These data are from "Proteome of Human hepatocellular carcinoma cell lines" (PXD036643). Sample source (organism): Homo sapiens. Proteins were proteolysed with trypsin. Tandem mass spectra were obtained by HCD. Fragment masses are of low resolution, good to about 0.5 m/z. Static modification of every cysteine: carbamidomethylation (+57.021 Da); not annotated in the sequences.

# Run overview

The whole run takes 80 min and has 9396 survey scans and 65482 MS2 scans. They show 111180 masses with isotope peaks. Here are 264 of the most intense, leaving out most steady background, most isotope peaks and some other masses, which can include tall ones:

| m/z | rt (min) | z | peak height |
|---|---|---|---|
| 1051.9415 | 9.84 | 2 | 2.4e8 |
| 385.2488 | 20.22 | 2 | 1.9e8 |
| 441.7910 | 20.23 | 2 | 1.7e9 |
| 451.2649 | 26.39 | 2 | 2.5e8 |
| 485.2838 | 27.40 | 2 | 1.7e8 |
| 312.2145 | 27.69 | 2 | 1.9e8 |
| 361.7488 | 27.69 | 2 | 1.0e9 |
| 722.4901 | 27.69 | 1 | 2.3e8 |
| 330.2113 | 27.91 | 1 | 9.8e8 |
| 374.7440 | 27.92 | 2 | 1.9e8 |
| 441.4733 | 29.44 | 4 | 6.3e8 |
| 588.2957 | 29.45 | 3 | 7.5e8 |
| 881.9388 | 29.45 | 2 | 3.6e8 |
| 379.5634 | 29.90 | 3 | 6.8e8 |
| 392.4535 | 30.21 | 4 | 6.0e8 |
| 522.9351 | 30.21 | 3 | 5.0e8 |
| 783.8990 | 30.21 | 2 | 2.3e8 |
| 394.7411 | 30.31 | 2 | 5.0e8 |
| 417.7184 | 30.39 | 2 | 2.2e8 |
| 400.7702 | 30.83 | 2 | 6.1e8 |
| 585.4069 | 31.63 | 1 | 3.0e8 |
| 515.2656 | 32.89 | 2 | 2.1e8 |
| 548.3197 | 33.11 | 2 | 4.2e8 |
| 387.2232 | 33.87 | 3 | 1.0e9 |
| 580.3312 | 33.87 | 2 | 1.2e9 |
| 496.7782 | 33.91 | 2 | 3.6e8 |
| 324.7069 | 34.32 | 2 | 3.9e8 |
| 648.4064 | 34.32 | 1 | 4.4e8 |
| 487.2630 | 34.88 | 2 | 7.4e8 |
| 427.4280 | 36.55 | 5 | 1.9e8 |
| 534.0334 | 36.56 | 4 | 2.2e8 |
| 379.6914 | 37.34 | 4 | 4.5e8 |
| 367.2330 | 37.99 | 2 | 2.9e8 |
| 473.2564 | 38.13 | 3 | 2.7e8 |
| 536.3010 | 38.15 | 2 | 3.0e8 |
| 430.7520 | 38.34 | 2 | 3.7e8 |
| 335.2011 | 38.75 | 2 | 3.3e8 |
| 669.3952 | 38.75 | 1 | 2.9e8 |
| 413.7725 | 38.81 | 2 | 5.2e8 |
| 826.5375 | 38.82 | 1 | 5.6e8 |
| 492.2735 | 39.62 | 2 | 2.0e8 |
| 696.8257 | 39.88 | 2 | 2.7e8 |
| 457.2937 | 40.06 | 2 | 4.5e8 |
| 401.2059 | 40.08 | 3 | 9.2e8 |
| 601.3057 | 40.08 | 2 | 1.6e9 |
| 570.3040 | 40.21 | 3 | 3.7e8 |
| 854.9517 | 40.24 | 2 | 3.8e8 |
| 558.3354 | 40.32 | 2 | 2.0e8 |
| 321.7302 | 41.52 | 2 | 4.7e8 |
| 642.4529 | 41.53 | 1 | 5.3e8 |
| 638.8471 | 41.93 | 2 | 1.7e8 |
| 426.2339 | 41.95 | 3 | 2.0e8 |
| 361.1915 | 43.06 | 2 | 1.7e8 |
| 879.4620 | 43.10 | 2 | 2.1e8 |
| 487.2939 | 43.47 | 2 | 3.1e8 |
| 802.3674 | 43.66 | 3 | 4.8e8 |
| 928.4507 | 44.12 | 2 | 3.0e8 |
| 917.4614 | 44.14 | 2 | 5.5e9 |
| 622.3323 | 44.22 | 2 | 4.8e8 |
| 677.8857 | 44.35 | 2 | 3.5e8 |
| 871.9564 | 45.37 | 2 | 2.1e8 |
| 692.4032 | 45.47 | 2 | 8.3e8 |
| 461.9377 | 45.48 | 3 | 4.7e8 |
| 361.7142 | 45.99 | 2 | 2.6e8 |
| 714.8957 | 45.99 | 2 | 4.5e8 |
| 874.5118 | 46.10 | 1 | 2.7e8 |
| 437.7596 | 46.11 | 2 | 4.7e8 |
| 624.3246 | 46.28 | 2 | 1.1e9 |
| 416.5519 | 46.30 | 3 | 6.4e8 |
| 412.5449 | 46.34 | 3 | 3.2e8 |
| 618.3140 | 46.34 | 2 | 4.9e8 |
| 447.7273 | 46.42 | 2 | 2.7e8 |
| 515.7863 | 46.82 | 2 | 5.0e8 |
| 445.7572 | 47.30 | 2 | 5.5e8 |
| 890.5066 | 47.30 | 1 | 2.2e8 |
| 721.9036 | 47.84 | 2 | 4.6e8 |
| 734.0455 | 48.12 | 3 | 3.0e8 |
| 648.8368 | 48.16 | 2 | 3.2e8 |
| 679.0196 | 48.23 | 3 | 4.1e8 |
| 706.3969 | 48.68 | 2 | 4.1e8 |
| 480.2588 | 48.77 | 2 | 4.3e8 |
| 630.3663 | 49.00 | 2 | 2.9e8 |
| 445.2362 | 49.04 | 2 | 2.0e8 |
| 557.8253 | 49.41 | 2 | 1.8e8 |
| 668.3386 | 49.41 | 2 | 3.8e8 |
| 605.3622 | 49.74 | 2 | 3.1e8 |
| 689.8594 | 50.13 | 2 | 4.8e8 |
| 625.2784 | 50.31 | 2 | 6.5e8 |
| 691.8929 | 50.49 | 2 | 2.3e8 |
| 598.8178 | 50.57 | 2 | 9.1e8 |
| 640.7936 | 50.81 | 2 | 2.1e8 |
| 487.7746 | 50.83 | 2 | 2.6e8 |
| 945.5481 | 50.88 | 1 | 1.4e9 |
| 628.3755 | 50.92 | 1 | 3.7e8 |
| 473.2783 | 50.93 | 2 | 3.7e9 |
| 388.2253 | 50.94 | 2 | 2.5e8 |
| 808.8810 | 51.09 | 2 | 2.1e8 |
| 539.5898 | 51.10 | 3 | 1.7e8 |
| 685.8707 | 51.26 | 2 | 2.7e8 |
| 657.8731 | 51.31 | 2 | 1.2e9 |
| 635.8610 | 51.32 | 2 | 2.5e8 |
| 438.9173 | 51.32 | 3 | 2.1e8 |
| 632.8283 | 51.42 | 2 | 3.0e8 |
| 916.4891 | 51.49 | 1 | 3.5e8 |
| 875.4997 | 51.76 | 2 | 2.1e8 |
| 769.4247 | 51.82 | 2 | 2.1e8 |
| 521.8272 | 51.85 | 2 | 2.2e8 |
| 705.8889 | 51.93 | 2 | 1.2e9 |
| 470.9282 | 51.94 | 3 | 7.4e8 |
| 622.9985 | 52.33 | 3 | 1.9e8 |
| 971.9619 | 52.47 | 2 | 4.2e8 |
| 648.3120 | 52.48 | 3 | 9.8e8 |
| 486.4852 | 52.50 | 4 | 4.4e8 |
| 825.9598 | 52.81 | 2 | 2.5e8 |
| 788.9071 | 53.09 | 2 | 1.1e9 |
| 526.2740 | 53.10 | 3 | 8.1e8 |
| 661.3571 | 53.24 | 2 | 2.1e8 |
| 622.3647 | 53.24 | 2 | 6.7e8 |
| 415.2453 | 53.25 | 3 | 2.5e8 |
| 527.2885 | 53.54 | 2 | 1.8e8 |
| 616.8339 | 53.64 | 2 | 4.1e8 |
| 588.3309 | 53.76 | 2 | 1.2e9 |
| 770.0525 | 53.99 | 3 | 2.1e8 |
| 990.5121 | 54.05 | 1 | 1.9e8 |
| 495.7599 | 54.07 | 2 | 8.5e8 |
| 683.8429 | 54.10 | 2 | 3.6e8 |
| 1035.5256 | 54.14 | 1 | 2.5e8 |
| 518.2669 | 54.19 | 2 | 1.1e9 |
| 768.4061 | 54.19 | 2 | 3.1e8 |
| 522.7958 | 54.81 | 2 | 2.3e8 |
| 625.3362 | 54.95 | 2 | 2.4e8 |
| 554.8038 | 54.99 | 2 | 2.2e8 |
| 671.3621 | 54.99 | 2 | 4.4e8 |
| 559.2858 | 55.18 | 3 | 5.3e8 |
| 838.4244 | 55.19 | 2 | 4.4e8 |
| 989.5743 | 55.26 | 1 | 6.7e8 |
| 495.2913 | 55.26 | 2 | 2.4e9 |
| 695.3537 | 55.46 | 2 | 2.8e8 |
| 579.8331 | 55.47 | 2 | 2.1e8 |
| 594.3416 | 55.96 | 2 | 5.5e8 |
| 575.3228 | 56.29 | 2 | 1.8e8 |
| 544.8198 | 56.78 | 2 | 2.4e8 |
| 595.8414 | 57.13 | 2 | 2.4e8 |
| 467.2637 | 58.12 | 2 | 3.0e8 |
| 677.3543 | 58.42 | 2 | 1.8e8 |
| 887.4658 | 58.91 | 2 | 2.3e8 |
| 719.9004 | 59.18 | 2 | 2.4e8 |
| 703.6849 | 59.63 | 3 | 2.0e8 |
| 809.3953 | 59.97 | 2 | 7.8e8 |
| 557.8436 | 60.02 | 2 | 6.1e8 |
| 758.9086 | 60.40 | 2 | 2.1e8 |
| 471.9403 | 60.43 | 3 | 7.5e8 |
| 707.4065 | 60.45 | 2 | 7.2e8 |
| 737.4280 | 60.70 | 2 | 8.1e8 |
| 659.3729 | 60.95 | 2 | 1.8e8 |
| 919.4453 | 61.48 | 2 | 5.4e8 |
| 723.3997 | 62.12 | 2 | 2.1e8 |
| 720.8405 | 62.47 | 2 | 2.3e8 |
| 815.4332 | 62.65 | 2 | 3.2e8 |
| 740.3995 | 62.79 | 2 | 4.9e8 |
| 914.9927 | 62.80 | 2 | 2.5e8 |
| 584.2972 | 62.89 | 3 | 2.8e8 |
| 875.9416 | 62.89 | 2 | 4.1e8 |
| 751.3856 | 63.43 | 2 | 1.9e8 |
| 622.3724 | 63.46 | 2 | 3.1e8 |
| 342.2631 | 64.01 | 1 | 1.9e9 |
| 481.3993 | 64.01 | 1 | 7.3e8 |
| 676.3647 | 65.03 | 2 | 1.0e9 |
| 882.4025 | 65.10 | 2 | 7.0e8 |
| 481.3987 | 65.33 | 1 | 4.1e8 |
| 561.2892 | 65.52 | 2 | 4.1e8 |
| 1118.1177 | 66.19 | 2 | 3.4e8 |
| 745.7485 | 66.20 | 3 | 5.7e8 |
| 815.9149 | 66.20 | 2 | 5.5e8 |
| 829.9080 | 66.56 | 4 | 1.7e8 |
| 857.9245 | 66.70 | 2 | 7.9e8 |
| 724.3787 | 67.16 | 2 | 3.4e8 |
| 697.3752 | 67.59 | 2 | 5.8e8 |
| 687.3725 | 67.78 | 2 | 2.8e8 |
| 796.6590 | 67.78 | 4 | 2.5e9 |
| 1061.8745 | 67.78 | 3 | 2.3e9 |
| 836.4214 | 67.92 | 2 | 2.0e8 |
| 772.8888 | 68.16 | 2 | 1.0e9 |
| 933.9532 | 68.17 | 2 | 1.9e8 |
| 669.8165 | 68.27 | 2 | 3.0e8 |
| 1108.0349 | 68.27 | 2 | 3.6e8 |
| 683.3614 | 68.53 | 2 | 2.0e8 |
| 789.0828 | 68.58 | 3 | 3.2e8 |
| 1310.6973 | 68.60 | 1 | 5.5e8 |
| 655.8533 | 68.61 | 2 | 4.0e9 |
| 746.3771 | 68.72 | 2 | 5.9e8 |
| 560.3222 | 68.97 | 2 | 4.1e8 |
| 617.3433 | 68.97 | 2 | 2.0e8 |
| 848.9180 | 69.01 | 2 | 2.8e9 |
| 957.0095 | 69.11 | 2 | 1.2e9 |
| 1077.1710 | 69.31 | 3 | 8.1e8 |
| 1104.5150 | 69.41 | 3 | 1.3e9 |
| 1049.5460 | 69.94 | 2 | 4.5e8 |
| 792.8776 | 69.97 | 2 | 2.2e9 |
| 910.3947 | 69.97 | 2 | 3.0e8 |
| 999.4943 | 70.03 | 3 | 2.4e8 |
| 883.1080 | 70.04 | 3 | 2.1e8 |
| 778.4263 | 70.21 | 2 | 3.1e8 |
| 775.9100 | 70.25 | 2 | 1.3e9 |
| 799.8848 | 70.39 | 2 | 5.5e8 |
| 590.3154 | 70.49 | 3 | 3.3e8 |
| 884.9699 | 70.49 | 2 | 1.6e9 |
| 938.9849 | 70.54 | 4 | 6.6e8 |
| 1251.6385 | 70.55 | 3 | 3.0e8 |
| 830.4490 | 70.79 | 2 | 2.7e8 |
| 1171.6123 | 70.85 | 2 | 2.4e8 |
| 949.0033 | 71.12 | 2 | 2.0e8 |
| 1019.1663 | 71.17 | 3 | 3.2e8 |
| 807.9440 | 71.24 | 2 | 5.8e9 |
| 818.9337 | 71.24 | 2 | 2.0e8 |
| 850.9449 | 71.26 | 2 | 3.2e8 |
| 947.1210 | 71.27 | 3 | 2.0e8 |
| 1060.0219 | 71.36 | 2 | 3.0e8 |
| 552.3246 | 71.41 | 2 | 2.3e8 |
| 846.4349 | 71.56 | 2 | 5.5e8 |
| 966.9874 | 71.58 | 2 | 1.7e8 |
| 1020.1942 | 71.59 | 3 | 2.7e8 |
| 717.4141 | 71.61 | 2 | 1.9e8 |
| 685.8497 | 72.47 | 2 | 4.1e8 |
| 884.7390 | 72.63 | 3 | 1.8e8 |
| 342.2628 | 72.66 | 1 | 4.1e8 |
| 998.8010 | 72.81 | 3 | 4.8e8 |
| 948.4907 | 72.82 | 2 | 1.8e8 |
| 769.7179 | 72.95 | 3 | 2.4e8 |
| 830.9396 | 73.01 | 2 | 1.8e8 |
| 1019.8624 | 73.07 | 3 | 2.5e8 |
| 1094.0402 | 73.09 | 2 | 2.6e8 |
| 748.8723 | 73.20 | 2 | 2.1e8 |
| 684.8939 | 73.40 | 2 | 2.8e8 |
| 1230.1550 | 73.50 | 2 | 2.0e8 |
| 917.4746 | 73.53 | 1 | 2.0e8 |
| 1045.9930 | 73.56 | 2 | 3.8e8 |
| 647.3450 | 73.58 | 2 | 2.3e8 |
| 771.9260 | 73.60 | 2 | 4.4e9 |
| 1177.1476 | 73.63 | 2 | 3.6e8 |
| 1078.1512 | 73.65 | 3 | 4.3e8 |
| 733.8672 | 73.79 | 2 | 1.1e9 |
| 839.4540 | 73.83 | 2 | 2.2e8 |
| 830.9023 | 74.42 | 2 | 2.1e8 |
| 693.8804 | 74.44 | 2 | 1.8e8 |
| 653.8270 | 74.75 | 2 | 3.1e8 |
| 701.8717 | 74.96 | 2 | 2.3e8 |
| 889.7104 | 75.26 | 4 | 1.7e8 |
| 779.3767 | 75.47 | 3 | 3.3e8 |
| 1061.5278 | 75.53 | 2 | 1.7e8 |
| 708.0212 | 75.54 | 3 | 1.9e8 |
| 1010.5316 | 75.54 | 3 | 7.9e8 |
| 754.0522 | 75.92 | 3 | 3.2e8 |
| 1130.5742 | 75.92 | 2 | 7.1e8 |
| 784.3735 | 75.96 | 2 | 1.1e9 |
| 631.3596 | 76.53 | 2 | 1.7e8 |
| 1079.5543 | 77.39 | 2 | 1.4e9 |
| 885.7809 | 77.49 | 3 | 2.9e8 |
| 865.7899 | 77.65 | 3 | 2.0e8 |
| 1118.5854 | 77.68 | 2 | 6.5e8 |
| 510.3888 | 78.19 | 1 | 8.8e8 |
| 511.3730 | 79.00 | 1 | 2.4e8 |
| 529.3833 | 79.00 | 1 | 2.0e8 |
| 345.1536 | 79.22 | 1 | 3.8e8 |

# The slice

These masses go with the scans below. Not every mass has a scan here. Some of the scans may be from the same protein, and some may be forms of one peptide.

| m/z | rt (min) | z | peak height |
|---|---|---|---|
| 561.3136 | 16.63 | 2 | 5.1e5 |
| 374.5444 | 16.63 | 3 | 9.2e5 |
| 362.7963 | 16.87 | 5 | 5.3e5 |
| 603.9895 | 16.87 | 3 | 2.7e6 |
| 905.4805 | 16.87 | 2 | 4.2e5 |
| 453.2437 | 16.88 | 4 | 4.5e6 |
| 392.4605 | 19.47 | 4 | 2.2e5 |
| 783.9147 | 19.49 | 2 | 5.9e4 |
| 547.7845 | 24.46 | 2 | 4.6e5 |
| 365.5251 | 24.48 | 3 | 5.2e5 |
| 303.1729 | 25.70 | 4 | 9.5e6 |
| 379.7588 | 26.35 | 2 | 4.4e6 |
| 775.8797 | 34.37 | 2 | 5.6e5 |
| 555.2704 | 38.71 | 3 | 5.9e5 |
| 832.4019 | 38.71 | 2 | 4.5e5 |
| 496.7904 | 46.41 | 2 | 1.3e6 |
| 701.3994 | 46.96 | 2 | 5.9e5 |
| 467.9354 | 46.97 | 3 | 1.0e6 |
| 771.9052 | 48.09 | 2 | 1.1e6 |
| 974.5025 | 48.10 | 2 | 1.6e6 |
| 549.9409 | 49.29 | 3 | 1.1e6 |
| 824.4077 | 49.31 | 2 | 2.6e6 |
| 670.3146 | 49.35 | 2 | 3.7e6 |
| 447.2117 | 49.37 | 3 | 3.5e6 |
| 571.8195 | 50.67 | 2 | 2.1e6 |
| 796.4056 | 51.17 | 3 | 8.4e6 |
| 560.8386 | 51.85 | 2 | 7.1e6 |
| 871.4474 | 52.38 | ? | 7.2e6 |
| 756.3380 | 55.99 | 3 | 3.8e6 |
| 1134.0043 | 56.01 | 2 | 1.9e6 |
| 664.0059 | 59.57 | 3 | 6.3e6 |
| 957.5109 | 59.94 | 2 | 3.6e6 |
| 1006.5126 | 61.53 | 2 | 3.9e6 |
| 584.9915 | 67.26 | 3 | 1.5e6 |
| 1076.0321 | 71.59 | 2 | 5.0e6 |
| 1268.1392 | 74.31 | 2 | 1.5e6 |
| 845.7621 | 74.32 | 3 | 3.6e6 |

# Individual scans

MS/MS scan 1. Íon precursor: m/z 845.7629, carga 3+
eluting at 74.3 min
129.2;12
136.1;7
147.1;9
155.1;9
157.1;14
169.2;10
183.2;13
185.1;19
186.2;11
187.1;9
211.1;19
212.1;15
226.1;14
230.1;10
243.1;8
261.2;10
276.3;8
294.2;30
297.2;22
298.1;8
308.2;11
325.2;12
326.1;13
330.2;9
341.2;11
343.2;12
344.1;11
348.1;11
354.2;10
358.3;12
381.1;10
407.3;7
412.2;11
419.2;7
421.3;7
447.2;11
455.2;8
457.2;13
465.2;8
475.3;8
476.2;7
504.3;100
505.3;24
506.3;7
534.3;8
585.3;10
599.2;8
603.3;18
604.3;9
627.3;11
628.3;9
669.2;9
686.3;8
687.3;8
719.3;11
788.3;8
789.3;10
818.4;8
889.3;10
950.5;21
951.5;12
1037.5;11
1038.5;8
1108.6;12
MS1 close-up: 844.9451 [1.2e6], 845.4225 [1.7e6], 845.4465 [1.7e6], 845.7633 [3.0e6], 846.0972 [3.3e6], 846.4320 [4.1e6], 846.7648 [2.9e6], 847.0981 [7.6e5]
Fragment assignments: 147.1 (y1 +K); 294.2 (y2 +F); 407.3 (y3 +L); 504.3 (y4 +P); 603.3 (y5 +V); 950.5 (y8 +PSY); 1037.5 (y9 +S); 1108.6 (y10 +A); 230.1 (b2 +QT); 343.2 (b3 +I); 325.2 (b3-H2O); 326.1 (b3-NH3); 457.2 (b4-NH3); 686.3 (b6-H2O); 687.3 (b6-NH3); 585.3 (b5-H2O or y5-H2O); 136.1 (immonium Y); 505.3 (y4 isotope); 604.3 (y5 isotope); 951.5 (y8 isotope); 1038.5 (y9 isotope)
Possible identities: {"QTIMETLEQGPAQASPSYVPLFK": "fairly high, 90%"}

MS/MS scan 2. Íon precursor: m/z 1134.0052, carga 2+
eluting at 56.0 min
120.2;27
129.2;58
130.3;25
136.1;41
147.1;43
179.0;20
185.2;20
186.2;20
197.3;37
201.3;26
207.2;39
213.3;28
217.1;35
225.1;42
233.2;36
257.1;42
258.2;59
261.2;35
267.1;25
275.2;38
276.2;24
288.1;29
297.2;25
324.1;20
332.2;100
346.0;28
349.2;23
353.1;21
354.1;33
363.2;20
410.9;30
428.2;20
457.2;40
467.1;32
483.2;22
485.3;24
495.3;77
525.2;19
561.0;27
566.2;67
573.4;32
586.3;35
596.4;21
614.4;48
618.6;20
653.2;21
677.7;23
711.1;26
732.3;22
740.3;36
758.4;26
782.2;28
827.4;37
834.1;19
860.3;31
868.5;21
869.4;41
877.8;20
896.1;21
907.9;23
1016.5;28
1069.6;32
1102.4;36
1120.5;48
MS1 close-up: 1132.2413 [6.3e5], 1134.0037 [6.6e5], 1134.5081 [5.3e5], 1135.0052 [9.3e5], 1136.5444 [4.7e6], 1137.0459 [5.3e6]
Fragment assignments: 147.1 (y1 +K); 275.2 (y2 +Q); 332.2 (y3 +G); 495.3 (y4 +Y); 869.4 (y8); 1016.5 (y9 +F); 261.2 (b2 +LF); 485.3 (b4 +SH); 614.4 (b5 +E); 758.4 (b7 +GS); 1120.5 (b10 +SFQ); 257.1 (y2-H2O); 596.4 (b5-H2O); 233.2 (a2); 586.3 (a5); 827.4 (b8-H2O or y15++); 120.2 (immonium F); 136.1 (immonium Y)
Possible identities: {"LFSHEGSSFQMFSSEAYGQK": "high, 99%"}

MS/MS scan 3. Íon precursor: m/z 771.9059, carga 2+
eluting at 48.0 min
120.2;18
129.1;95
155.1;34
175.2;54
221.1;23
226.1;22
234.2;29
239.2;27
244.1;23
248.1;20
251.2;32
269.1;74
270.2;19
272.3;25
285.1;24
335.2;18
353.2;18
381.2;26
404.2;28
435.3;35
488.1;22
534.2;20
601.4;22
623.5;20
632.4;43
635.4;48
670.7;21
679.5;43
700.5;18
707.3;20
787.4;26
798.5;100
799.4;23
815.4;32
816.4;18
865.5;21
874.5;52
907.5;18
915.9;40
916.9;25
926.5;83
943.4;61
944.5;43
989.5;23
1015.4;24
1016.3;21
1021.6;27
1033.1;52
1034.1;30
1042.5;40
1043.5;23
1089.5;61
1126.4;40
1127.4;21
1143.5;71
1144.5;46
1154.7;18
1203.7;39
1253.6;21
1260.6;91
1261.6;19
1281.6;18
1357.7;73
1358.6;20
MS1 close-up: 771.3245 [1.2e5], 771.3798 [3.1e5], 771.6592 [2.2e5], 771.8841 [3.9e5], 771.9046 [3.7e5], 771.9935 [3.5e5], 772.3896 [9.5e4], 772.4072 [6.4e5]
Fragment assignments: 175.2 (y1 +R); 435.3 (y3 +FL); 534.2 (y4 +V); 635.4 (y5 +T); 798.5 (y6 +Y); 926.5 (y7 +Q); 1089.5 (y8 +Y); 1203.7 (y9 +N); 1260.6 (y10 +G); 1357.7 (y11 +P); 679.5 (y11++); 120.2 (immonium F); 799.4 (y6 isotope); 1261.6 (y10 isotope); 1358.6 (y11 isotope)
Possible identities: {"GKPGNYQYTVFLR": "high, 99%"}

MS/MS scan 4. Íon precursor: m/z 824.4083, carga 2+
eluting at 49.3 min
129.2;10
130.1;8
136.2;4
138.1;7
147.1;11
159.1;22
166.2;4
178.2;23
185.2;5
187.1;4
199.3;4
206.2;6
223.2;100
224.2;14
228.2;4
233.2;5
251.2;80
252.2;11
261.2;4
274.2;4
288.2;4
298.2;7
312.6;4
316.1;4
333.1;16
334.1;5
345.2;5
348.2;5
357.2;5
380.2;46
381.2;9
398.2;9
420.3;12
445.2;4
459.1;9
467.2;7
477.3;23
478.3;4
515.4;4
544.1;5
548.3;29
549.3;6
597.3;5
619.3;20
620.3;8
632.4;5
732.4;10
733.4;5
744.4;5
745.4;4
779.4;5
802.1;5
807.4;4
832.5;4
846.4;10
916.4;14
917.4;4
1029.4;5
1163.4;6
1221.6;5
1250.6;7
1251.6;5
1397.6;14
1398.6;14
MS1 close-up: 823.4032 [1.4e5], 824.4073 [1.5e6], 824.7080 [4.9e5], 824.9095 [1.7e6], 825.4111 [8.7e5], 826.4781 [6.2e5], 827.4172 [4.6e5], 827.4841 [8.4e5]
Fragment assignments: 147.1 (y1 +K); 333.1 (y2 +W); 420.3 (y3 +S); 477.3 (y4 +G); 548.3 (y5 +A); 619.3 (y6 +A); 732.4 (y7 +L); 846.4 (y8 +N); 1250.6 (y12); 1397.6 (y13 +F); 251.2 (b2 +HL); 398.2 (b3 +F); 916.4 (b8); 1029.4 (b9 +L); 129.2 (y1-H2O); 316.1 (y2-NH3); 233.2 (b2-H2O); 380.2 (b3-H2O); 467.2 (b4-H2O); 223.2 (a2); 159.1 (immonium W); 381.2 (b3-H2O isotope); 478.3 (y4 isotope); 549.3 (y5 isotope); 620.3 (y6 isotope); 733.4 (y7 isotope); 917.4 (b8 isotope); 1251.6 (y12 isotope); 1398.6 (y13 isotope)
Possible identities: {"HLFSSTENLAAGSWK": "high, 99%"}

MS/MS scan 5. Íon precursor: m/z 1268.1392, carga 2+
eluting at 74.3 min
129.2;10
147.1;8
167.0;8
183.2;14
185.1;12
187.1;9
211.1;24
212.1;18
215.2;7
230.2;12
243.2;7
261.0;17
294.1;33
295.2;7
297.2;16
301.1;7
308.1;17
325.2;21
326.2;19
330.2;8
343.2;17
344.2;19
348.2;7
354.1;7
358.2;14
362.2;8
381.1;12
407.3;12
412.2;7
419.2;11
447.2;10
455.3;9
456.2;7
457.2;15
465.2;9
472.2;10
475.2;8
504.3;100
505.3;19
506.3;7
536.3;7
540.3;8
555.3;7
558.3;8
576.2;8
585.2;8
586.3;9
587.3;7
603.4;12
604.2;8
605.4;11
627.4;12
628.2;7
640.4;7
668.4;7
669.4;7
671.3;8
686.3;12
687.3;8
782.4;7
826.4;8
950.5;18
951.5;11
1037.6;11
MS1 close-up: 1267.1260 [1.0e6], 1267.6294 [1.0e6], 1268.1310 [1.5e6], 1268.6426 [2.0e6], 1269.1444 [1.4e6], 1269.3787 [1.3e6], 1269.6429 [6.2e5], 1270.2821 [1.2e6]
Same neutral mass as scan 1, in a different charge state and at about the same time. Shared peaks include scan 1's b3, y1, y2, y3, y4, y5, y8 and y9.
Fragment assignments: 147.1 (y1 +K); 294.1 (y2 +F); 407.3 (y3 +L); 504.3 (y4 +P); 603.4 (y5 +V); 950.5 (y8 +PSY); 1037.6 (y9 +S); 230.2 (b2 +QT); 343.2 (b3 +I); 129.2 (y1-H2O); 325.2 (b3-H2O); 457.2 (b4-NH3); 585.2 (b5-H2O); 586.3 (b5-NH3); 686.3 (b6-H2O); 505.3 (y4 isotope); 951.5 (y8 isotope)
Possible identities: {"QTIMETLEQGPAQASPSYVPLFK": "fairly high, 90%"}

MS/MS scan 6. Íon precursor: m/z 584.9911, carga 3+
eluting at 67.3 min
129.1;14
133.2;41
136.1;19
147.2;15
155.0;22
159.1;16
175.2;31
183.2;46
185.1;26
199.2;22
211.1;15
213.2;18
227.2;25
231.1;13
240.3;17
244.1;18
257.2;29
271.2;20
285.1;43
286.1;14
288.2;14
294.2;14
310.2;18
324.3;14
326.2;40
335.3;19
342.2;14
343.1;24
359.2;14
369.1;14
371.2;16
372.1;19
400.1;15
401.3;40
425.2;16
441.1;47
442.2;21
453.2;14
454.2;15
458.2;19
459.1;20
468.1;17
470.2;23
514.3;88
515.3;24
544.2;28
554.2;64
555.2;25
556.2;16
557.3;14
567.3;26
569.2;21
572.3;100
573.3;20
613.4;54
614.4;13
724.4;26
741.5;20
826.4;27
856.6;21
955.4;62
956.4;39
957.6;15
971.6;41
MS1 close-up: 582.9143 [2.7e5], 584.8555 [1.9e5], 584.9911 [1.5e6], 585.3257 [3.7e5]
Fragment assignments: 175.2 (y1 +R); 288.2 (y2 +L); 401.3 (y3 +L); 514.3 (y4 +I); 613.4 (y5 +V); 741.5 (y6 +Q); 856.6 (y7 +D); 971.6 (y8 +D); 285.1 (b2 +HF); 372.1 (b3 +S); 459.1 (b4 +S); 572.3 (b5 +L); 335.3 (b6++ +P); 441.1 (b4-H2O); 554.2 (b5-H2O); 257.2 (a2); 724.4 (b13-H2O++ or y6-NH3); 515.3 (y4 isotope); 555.2 (b5-H2O isotope); 573.3 (b5 isotope); 614.4 (y5 isotope)
Possible identities: {"HFSSLPLDDQVILLR": "high, 99%"}

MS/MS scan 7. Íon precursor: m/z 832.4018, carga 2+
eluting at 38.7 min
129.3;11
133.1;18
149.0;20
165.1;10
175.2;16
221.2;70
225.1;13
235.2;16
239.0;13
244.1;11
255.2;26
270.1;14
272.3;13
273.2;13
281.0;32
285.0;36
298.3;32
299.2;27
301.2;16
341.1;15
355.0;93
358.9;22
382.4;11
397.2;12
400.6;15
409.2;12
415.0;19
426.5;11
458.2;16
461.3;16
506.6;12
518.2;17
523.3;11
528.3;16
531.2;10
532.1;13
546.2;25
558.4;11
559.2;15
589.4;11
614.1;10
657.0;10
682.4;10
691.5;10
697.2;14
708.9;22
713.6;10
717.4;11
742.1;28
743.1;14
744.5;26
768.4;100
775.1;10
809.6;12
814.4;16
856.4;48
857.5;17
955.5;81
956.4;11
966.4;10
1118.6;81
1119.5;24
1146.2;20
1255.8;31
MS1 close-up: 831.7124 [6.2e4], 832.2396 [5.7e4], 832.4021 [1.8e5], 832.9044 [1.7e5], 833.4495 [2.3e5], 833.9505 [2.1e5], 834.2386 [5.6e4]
Fragment assignments: 175.2 (y1 +R); 272.3 (y2 +P); 558.4 (y5 +NTA); 856.4 (y8 +NAI); 955.5 (y9 +V); 1118.6 (y10 +Y); 1255.8 (y11 +H); 409.2 (b3 +TFC); 546.2 (b4 +H); 221.2 (a2); 518.2 (a4); 857.5 (y8 isotope); 956.4 (y9 isotope); 1119.5 (y10 isotope)
Possible identities: {"TFCHYVNAINTAPR": "high, 99%"}

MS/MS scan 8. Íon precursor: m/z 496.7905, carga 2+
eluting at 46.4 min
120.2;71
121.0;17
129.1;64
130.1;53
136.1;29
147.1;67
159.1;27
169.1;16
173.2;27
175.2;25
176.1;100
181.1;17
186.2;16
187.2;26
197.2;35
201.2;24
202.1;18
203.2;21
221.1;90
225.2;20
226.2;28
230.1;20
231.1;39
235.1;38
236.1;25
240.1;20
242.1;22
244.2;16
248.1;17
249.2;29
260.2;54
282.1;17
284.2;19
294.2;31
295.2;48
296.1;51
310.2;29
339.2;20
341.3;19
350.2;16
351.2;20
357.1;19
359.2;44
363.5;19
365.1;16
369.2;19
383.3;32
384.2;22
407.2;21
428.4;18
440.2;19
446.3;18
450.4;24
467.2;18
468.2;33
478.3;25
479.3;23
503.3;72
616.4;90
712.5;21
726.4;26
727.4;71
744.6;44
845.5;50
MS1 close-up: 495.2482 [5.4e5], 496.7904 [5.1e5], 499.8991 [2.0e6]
Fragment assignments: 147.1 (y1 +K); 260.2 (y2 +L); 446.3 (y4 +SV); 503.3 (y5 +G); 616.4 (y6 +L); 744.6 (y7 +Q); 845.5 (y8 +T); 249.2 (b2 +FT); 129.1 (y1-H2O); 242.1 (y2-H2O); 341.3 (y3-H2O); 726.4 (y7-H2O); 231.1 (b2-H2O); 221.1 (a2); 359.2 (y3 or b3-H2O)
Possible identities: {"FTQLGSVLK": "high, 99%"}

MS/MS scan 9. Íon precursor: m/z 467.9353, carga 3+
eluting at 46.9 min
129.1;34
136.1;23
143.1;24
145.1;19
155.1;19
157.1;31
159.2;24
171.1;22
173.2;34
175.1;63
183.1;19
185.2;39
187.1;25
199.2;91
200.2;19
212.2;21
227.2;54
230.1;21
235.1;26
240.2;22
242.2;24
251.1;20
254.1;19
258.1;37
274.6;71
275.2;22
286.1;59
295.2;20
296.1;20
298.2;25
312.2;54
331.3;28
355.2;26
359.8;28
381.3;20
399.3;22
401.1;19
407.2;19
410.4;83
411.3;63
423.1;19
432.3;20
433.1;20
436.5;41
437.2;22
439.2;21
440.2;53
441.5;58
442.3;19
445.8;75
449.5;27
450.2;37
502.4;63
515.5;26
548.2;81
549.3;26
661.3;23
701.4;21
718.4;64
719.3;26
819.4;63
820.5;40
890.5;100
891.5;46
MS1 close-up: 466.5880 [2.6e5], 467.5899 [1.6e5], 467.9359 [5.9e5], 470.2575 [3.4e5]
Fragment assignments: 175.1 (y1 +R); 312.2 (y2 +H); 548.2 (y4 +HV); 661.3 (y5 +L); 331.3 (y5++); 718.4 (y6 +G); 359.8 (y6++); 819.4 (y7 +T); 410.4 (y7++); 890.5 (y8 +A); 445.8 (y8++); 502.4 (y9++ +L); 173.2 (b2 +DG); 286.1 (b3 +I); 399.3 (b4 +L); 157.1 (y1-H2O); 295.2 (y2-NH3); 701.4 (y6-NH3); 155.1 (b2-H2O); 381.3 (b4-H2O); 145.1 (a2); 258.1 (a3); 549.3 (y4 isotope); 719.3 (y6 isotope); 820.5 (y7 isotope); 891.5 (y8 isotope)
Possible identities: {"DGILLATGLHVHR": "high, 99%"}

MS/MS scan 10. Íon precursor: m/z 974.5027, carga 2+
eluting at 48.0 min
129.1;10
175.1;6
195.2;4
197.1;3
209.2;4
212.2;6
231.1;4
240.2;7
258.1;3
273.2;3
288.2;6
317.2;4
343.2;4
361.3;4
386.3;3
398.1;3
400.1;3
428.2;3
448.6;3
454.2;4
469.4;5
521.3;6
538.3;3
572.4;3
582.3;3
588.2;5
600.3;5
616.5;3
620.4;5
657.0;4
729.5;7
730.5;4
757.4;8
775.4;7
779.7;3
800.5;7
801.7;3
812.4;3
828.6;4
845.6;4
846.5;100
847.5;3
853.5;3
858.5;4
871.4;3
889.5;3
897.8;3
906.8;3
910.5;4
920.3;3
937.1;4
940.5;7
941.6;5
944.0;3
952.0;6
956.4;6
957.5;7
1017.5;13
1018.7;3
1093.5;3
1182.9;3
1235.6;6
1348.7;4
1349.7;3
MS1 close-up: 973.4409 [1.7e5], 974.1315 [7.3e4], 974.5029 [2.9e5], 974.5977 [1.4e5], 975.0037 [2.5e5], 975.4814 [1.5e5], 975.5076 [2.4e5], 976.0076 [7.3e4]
Fragment assignments: 361.3 (y3 +TLK); 521.3 (y4 +C); 620.4 (y5 +V); 757.4 (y6 +H); 1017.5 (y8 +PY); 1235.6 (y10 +SM); 1348.7 (y11 +I); 910.5 (y15++); 258.1 (b2 +KE); 386.3 (b3 +Q); 600.3 (b5 +TL); 800.5 (b7 +IS); 129.1 (y1-H2O); 343.2 (y3-H2O); 240.2 (b2-H2O); 469.4 (b4-H2O); 582.3 (b5-H2O); 572.4 (a5); 801.7 (b7 isotope); 1018.7 (y8 isotope); 1349.7 (y11 isotope)
Possible identities: {"KEQTLISMPYHVCTLK": "high, 99%"}

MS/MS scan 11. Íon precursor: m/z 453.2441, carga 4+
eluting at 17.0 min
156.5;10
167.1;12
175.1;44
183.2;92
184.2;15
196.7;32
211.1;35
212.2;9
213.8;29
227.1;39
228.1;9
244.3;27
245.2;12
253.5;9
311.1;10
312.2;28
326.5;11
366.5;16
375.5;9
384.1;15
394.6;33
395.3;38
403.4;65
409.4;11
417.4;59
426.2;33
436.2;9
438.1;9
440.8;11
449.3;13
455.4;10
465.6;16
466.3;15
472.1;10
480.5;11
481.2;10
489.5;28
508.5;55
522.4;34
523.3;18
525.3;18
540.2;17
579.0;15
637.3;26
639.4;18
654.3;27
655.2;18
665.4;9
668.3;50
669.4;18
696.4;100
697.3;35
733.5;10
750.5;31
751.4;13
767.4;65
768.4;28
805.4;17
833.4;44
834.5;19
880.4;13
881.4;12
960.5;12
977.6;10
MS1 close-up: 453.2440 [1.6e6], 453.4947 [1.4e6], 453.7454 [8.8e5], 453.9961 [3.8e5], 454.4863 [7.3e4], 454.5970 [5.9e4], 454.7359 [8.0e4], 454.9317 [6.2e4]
Fragment assignments: 175.1 (y1 +R); 312.2 (y2 +H); 426.2 (y3 +N); 213.8 (y3++); 540.2 (y4 +N); 654.3 (y5 +N); 767.4 (y6 +L); 880.4 (y7 +I); 440.8 (y7++); 977.6 (y8 +P); 489.5 (y8++); 525.3 (b5); 639.4 (b6 +N); 696.4 (b7 +G); 833.4 (b8 +H); 417.4 (b8++); 522.4 (b10++ +PI); 579.0 (b11++ +L); 637.3 (y5-NH3); 960.5 (y8-NH3); 227.1 (b2-NH3); 436.2 (b4-H2O); 697.3 (b7 isotope); 768.4 (y6 isotope); 834.5 (b8 isotope)
Possible identities: {"SRPLANGHPILNNNHR": "high, 99%"}

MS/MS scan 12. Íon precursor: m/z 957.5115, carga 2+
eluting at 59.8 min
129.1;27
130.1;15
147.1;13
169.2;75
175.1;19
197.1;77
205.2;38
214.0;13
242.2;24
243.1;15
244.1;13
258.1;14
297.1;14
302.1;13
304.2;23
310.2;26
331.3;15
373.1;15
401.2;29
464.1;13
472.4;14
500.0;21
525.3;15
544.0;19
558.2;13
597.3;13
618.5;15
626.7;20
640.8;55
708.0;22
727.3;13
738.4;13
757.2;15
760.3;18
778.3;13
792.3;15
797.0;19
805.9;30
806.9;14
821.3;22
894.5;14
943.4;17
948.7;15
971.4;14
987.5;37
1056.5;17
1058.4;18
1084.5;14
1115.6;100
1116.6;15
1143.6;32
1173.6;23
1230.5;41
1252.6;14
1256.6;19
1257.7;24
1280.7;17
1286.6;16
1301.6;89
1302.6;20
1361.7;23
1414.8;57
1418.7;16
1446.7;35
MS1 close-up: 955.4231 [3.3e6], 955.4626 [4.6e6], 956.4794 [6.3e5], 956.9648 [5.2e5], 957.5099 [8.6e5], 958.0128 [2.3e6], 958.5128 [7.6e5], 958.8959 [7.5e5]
Fragment assignments: no assignments
Possible identities: no peptide assigned

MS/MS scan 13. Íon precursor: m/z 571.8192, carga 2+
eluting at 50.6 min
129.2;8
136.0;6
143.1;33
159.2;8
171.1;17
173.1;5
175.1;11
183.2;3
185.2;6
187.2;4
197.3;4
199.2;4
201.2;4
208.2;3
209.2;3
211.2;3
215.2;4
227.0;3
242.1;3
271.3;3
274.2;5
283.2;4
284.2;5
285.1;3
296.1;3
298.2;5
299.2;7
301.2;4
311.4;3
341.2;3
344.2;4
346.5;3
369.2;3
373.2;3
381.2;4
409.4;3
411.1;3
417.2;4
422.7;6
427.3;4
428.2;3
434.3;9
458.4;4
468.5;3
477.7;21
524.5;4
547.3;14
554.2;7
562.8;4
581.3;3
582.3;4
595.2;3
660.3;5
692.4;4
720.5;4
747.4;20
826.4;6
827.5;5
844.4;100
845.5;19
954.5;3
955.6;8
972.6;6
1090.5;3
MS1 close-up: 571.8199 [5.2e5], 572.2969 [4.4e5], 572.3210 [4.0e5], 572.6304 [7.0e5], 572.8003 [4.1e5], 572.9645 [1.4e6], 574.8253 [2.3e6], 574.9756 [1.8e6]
Fragment assignments: 175.1 (y1 +R); 274.2 (y2 +V); 434.3 (y3 +C); 547.3 (y4 +L); 660.3 (y5 +L); 747.4 (y6 +S); 844.4 (y7 +P); 422.7 (y7++); 972.6 (y8 +Q); 171.1 (b2 +GI); 299.2 (b3 +Q); 417.2 (y3-NH3); 826.4 (y7-H2O); 954.5 (y8-H2O); 477.7 (y8-H2O++); 692.4 (b7-NH3); 143.1 (a2); 271.3 (a3); 845.5 (y7 isotope)
Possible identities: {"GIQPSLLCVR": "high, 99%"}

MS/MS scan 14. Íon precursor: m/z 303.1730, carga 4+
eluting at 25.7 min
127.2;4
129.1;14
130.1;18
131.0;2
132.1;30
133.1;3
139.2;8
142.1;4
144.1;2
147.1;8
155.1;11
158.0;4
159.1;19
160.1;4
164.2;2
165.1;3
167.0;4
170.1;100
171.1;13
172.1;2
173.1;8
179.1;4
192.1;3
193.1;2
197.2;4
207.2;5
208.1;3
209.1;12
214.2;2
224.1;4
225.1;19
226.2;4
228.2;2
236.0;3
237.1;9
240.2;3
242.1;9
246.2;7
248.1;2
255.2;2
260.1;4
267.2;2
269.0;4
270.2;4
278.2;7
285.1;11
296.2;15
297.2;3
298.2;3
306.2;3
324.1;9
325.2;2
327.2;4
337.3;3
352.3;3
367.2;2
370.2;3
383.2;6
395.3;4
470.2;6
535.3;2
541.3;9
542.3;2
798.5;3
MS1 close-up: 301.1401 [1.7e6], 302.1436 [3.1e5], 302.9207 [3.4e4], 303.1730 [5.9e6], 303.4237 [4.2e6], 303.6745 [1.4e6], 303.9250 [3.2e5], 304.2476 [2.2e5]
Fragment assignments: no assignments
Possible identities: unidentified

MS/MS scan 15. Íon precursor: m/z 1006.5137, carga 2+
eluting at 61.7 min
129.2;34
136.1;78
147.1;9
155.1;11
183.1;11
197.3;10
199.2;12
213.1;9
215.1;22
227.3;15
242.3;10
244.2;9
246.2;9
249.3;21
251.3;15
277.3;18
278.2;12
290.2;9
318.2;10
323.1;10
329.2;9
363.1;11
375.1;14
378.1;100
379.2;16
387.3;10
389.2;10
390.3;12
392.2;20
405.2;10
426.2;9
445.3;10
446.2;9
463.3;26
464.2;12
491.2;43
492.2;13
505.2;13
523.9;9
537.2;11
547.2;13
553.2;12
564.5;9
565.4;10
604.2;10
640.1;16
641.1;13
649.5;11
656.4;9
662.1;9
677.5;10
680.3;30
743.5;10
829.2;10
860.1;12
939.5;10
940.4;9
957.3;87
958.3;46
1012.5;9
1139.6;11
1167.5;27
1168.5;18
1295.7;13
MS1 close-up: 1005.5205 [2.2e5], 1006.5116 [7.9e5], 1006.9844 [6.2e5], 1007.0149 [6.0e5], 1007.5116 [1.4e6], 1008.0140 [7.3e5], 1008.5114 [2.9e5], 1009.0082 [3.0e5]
Fragment assignments: 147.1 (y1 +K); 553.2 (y4 +CDM); 640.1 (y5 +S); 957.3 (y8 +PGY); 1167.5 (y10 +PL); 1295.7 (y11 +K); 215.1 (b2 +VD); 378.1 (b3 +Y); 491.2 (b4 +I); 604.2 (b5 +I); 129.2 (y1-H2O); 136.1 (immonium Y); 379.2 (b3 isotope); 492.2 (b4 isotope); 958.3 (y8 isotope); 1168.5 (y10 isotope)
Possible identities: {"VDYIIIKPLPGYSCDMK": "high, 99%"}

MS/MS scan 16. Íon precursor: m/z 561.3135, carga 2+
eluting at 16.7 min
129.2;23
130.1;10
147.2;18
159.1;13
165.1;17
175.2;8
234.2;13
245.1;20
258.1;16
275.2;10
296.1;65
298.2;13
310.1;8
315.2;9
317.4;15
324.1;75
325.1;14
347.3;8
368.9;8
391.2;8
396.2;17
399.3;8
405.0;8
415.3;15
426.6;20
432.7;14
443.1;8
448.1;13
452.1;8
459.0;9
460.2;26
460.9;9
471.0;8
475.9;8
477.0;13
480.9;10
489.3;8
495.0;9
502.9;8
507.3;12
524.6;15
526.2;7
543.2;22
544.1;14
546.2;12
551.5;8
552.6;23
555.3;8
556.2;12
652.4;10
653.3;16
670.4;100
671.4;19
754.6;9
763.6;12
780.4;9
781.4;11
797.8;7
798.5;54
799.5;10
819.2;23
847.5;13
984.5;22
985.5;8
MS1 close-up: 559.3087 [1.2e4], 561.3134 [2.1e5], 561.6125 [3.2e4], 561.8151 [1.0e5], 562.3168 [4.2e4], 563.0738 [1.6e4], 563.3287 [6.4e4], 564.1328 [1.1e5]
Fragment assignments: 147.2 (y1 +K); 275.2 (y2 +Q); 460.2 (y4 +GQ); 670.4 (y6 +PL); 798.5 (y7 +K); 984.5 (y8 +W); 324.1 (b2 +HW); 452.1 (b3 +K); 847.5 (b7); 258.1 (y2-NH3); 443.1 (y4-NH3); 653.3 (y6-NH3); 781.4 (y7-NH3); 296.1 (a2); 552.6 (p-H2O++); 159.1 (immonium W); 671.4 (y6 isotope); 799.5 (y7 isotope); 985.5 (y8 isotope)
Possible identities: {"HWKPLGQQK": "high, 99%"}

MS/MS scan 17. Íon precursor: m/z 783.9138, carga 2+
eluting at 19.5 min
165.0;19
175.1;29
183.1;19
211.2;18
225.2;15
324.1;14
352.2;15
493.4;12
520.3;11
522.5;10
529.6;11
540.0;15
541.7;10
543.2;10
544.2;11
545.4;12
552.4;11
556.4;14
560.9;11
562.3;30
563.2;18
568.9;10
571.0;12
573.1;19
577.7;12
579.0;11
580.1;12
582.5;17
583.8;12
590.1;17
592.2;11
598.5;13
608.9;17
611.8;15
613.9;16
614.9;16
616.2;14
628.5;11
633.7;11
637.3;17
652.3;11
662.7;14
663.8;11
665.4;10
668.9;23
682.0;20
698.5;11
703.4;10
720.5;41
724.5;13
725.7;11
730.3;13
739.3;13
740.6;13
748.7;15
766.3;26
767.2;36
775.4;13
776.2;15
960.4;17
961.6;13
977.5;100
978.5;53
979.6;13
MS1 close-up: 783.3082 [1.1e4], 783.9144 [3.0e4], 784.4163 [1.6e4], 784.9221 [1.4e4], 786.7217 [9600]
Against scan 11, this peptide measures about 243.13 Da lighter. Shared peaks include that scan's y1, y6 and y8. Shifted by that mass: scan 11's b8 to 590.1 (b6 here).
Fragment assignments: 175.1 (y1 +R); 767.2 (y6); 977.5 (y8 +PI); 211.2 (b2 +PL); 590.1 (b6); 573.1 (b6-NH3); 183.1 (a2); 562.3 (a6 or b11-H2O++); 978.5 (y8 isotope)
Possible identities: {"PLANGHPILNNNHR": "high, 98%"}

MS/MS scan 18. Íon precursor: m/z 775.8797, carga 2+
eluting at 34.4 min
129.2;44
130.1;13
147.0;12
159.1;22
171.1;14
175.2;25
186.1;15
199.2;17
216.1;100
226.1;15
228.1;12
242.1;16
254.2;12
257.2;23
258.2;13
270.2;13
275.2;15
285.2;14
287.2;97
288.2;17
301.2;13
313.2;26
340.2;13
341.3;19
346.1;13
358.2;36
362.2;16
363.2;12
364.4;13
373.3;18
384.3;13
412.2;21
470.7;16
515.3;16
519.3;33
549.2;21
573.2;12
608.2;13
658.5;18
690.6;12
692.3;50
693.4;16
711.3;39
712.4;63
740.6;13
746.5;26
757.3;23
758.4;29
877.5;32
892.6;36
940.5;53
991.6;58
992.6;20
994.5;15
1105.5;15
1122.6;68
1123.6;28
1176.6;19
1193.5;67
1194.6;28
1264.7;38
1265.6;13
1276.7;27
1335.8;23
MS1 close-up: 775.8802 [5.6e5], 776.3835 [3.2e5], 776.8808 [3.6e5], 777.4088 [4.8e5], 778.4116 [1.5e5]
Fragment assignments: 147.0 (y1 +K); 275.2 (y2 +Q); 519.3 (y4 +PF); 746.5 (y6 +GR(+14.02)); 877.5 (y7 +M); 991.6 (y8 +N); 1122.6 (y9 +M); 1193.5 (y10 +A); 1264.7 (y11 +A); 1335.8 (y12 +A); 216.1 (b2 +TN); 287.2 (b3 +A); 358.2 (b4 +A); 1276.7 (b12); 129.2 (y1-H2O); 257.2 (y2-H2O); 1176.6 (y10-NH3); 199.2 (b2-NH3); 270.2 (b3-NH3); 340.2 (b4-H2O); 341.3 (b4-NH3); 412.2 (b5-NH3); 992.6 (y8 isotope); 1123.6 (y9 isotope); 1194.6 (y10 isotope); 1265.6 (y11 isotope)
Possible identities: {"TNAAAMNMGR(+14.02)PFQK": "fairly high, 85%"}

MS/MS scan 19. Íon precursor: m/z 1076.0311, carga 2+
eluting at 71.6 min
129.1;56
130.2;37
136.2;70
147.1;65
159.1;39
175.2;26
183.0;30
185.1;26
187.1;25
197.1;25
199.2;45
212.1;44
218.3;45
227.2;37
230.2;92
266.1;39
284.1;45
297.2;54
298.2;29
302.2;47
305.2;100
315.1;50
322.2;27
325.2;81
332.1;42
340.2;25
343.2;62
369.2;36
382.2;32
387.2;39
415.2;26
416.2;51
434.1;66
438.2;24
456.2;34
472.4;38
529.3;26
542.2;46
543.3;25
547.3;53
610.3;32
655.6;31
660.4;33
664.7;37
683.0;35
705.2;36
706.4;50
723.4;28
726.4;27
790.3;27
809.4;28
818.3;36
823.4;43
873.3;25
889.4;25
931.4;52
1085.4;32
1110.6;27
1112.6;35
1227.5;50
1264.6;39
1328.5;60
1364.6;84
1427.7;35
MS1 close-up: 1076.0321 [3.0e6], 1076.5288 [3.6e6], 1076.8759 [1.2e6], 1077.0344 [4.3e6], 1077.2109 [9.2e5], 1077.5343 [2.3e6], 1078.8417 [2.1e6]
Fragment assignments: 147.1 (y1 +K); 305.2 (y3 +SA); 434.1 (y4 +E); 547.3 (y5 +L); 660.4 (y6 +L); 823.4 (y7 +Y); 1112.6 (y10 +SSD); 1227.5 (y11 +D); 1364.6 (y12 +H); 683.0 (y12++); 129.1 (b2 +AG); 230.2 (b3 +T); 343.2 (b4 +L); 456.2 (b5 +I); 1328.5 (b13); 529.3 (y5-H2O); 212.1 (b3-H2O); 325.2 (b4-H2O); 438.2 (b5-H2O); 315.1 (a4); 136.2 (immonium Y)
Possible identities: {"AGTLIM(+15.99)ALHDSSDYLLESAK": "high, 99%"}

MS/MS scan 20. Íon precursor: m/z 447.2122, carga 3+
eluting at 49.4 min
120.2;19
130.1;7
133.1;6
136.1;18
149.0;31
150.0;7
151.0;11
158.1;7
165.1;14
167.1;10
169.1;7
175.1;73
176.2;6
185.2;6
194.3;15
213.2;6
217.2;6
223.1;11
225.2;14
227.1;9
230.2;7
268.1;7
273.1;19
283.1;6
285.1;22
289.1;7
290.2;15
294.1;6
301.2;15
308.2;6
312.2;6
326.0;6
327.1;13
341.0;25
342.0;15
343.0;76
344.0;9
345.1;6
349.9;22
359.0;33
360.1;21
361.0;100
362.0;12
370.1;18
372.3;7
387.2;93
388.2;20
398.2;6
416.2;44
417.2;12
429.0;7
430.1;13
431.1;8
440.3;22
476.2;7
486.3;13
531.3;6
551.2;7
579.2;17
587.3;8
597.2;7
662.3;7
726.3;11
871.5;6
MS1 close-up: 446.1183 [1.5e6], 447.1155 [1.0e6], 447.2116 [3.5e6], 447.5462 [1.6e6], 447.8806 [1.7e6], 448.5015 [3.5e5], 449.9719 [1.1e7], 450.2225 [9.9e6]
Fragment assignments: 175.1 (y1 +R); 290.2 (y2 +D); 387.2 (y3 +P); 194.3 (y3++); 486.3 (y4 +V); 531.3 (y8++); 416.2 (b3 +MFH); 579.2 (b4 +Y); 726.3 (b5 +F); 158.1 (y1-NH3); 273.1 (y2-NH3); 370.1 (y3-NH3); 398.2 (b3-H2O); 551.2 (a4); 120.2 (immonium F); 136.1 (immonium Y); 417.2 (b3 isotope)
Possible identities: {"MFHYFQVPDR": "high, 99%"}

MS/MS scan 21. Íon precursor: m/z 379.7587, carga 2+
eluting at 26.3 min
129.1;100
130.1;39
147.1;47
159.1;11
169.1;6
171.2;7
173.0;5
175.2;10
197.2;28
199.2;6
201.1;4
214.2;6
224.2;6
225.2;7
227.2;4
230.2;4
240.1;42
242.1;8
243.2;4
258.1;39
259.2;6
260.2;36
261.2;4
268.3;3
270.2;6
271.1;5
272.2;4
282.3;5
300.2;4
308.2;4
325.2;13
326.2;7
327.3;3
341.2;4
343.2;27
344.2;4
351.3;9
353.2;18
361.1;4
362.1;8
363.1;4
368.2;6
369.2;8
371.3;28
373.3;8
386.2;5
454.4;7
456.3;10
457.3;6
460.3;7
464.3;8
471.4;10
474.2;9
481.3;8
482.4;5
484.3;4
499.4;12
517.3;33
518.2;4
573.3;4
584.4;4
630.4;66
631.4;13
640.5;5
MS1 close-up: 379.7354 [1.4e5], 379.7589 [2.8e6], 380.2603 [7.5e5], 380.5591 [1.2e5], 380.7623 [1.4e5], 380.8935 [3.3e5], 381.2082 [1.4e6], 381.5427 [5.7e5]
Fragment assignments: 147.1 (y1 +K); 260.2 (y2 +L); 373.3 (y3 +L); 460.3 (y4 +S); 517.3 (y5 +G); 630.4 (y6 +L); 386.2 (b4); 499.4 (b5 +L); 129.1 (y1-H2O); 224.2 (b2-H2O); 225.2 (b2-NH3); 368.2 (b4-H2O); 369.2 (b4-NH3); 481.3 (b5-H2O); 214.2 (a2); 518.2 (y5 isotope); 631.4 (y6 isotope)
Possible identities: {"KLGSLLK": "fairly high, 95%"}

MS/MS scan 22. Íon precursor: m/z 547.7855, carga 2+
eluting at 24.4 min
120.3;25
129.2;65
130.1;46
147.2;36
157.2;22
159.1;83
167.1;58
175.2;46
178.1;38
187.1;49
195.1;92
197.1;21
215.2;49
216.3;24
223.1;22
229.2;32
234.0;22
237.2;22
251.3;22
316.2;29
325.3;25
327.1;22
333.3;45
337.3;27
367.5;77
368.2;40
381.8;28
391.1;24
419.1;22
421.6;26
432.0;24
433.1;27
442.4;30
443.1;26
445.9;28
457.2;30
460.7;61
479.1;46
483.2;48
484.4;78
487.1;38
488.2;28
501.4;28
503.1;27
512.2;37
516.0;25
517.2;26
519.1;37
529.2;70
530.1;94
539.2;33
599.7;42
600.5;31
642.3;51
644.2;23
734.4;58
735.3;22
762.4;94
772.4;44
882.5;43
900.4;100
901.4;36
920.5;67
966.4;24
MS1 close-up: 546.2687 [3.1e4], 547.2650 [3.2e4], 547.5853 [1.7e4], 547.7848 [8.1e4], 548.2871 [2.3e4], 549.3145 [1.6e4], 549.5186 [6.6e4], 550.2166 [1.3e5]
Fragment assignments: 147.2 (y1 +K); 333.3 (y2 +W); 519.1 (y3 +W); 772.4 (y5 +RP); 900.4 (y6 +Q); 195.1 (b2 +GH); 479.1 (b4 +QR); 762.4 (b6 +PW); 381.8 (b6++); 129.2 (y1-H2O); 316.2 (y2-NH3); 167.1 (a2); 539.2 (p-H2O++); 159.1 (immonium W); 901.4 (y6 isotope)
Possible identities: {"GHQRPWWK": "high, 99%"}

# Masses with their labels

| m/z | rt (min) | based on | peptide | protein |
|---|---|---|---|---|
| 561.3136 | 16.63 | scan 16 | HWKPLGQQK | ROBO1 |
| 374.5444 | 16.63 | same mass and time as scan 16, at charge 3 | HWKPLGQQK | ROBO1 |
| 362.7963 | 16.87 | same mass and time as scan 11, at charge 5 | SRPLANGHPILNNNHR | CERS2 |
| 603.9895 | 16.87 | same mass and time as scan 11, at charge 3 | SRPLANGHPILNNNHR | CERS2 |
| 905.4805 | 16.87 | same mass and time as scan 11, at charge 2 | SRPLANGHPILNNNHR | CERS2 |
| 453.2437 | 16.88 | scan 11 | SRPLANGHPILNNNHR | CERS2 |
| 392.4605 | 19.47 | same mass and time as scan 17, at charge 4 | PLANGHPILNNNHR | CERS2 |
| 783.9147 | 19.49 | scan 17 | PLANGHPILNNNHR | CERS2 |
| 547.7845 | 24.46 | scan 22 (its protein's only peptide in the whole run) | GHQRPWWK | UQCC4 (rests on one peptide) |
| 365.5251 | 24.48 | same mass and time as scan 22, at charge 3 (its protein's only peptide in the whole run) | GHQRPWWK | UQCC4 (rests on one peptide) |
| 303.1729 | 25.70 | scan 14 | not assigned | - |
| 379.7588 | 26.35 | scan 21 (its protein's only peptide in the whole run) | KLGSLLK | LTBR (rests on one peptide) |
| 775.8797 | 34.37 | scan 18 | TNAAAMNMGR(+14.02)PFQK | LARP4 |
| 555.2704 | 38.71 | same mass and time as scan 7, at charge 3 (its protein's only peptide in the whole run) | TFCHYVNAINTAPR | DENND5B (rests on one peptide) |
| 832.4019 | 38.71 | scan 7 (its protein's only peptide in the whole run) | TFCHYVNAINTAPR | DENND5B (rests on one peptide) |
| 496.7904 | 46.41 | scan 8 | FTQLGSVLK | NDUFAF7 |
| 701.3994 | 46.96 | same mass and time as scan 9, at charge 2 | DGILLATGLHVHR | RXRB (or a close relative) |
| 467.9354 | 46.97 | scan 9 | DGILLATGLHVHR | RXRB (or a close relative) |
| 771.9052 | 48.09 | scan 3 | GKPGNYQYTVFLR | SEC63 |
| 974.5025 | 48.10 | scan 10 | KEQTLISMPYHVCTLK | SEC63 |
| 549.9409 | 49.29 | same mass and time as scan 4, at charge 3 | HLFSSTENLAAGSWK | RAB11FIP1 |
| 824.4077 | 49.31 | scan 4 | HLFSSTENLAAGSWK | RAB11FIP1 |
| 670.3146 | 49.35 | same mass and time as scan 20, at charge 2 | MFHYFQVPDR | NAGK |
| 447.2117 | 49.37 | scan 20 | MFHYFQVPDR | NAGK |
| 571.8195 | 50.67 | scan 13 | GIQPSLLCVR | MELTF |
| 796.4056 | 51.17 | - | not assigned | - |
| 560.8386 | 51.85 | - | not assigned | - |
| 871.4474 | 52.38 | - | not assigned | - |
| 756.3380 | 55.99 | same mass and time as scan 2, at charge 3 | LFSHEGSSFQMFSSEAYGQK | MELTF |
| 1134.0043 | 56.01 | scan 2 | LFSHEGSSFQMFSSEAYGQK | MELTF |
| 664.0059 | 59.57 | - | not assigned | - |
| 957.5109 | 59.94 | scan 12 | not assigned | - |
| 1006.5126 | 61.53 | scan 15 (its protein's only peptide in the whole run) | VDYIIIKPLPGYSCDMK | GPCPD1 (rests on one peptide) |
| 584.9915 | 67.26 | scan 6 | HFSSLPLDDQVILLR | RXRB |
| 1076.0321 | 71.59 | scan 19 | AGTLIM(+15.99)ALHDSSDYLLESAK | CERS2 |
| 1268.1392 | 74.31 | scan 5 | QTIMETLEQGPAQASPSYVPLFK | EXOC3 |
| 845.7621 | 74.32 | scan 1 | QTIMETLEQGPAQASPSYVPLFK | EXOC3 |

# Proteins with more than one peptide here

- Scans 2 and 13: 2 peptides of Melanotransferrin (MELTF, P08582). These scans cover residues 47-56 and 302-321 of its 738 residues.
- Scans 3 and 10: 2 peptides of Translocation protein SEC63 homolog (SEC63, Q9UGP8). These scans cover residues 659-674 and 687-699 of its 760 residues.
- Scans 6 and 9: 2 peptides of Retinoic acid receptor RXR-beta (RXRB, P28702). These scans cover residues 359-373 and 393-405 of its 533 residues. 1 of the peptides could also come from a close relative.
- Scans 11, 17 and 19: 3 peptides of Ceramide synthase 2 (CERS2, Q96G23). These scans cover residues 231-250 and 362-377 of its 380 residues.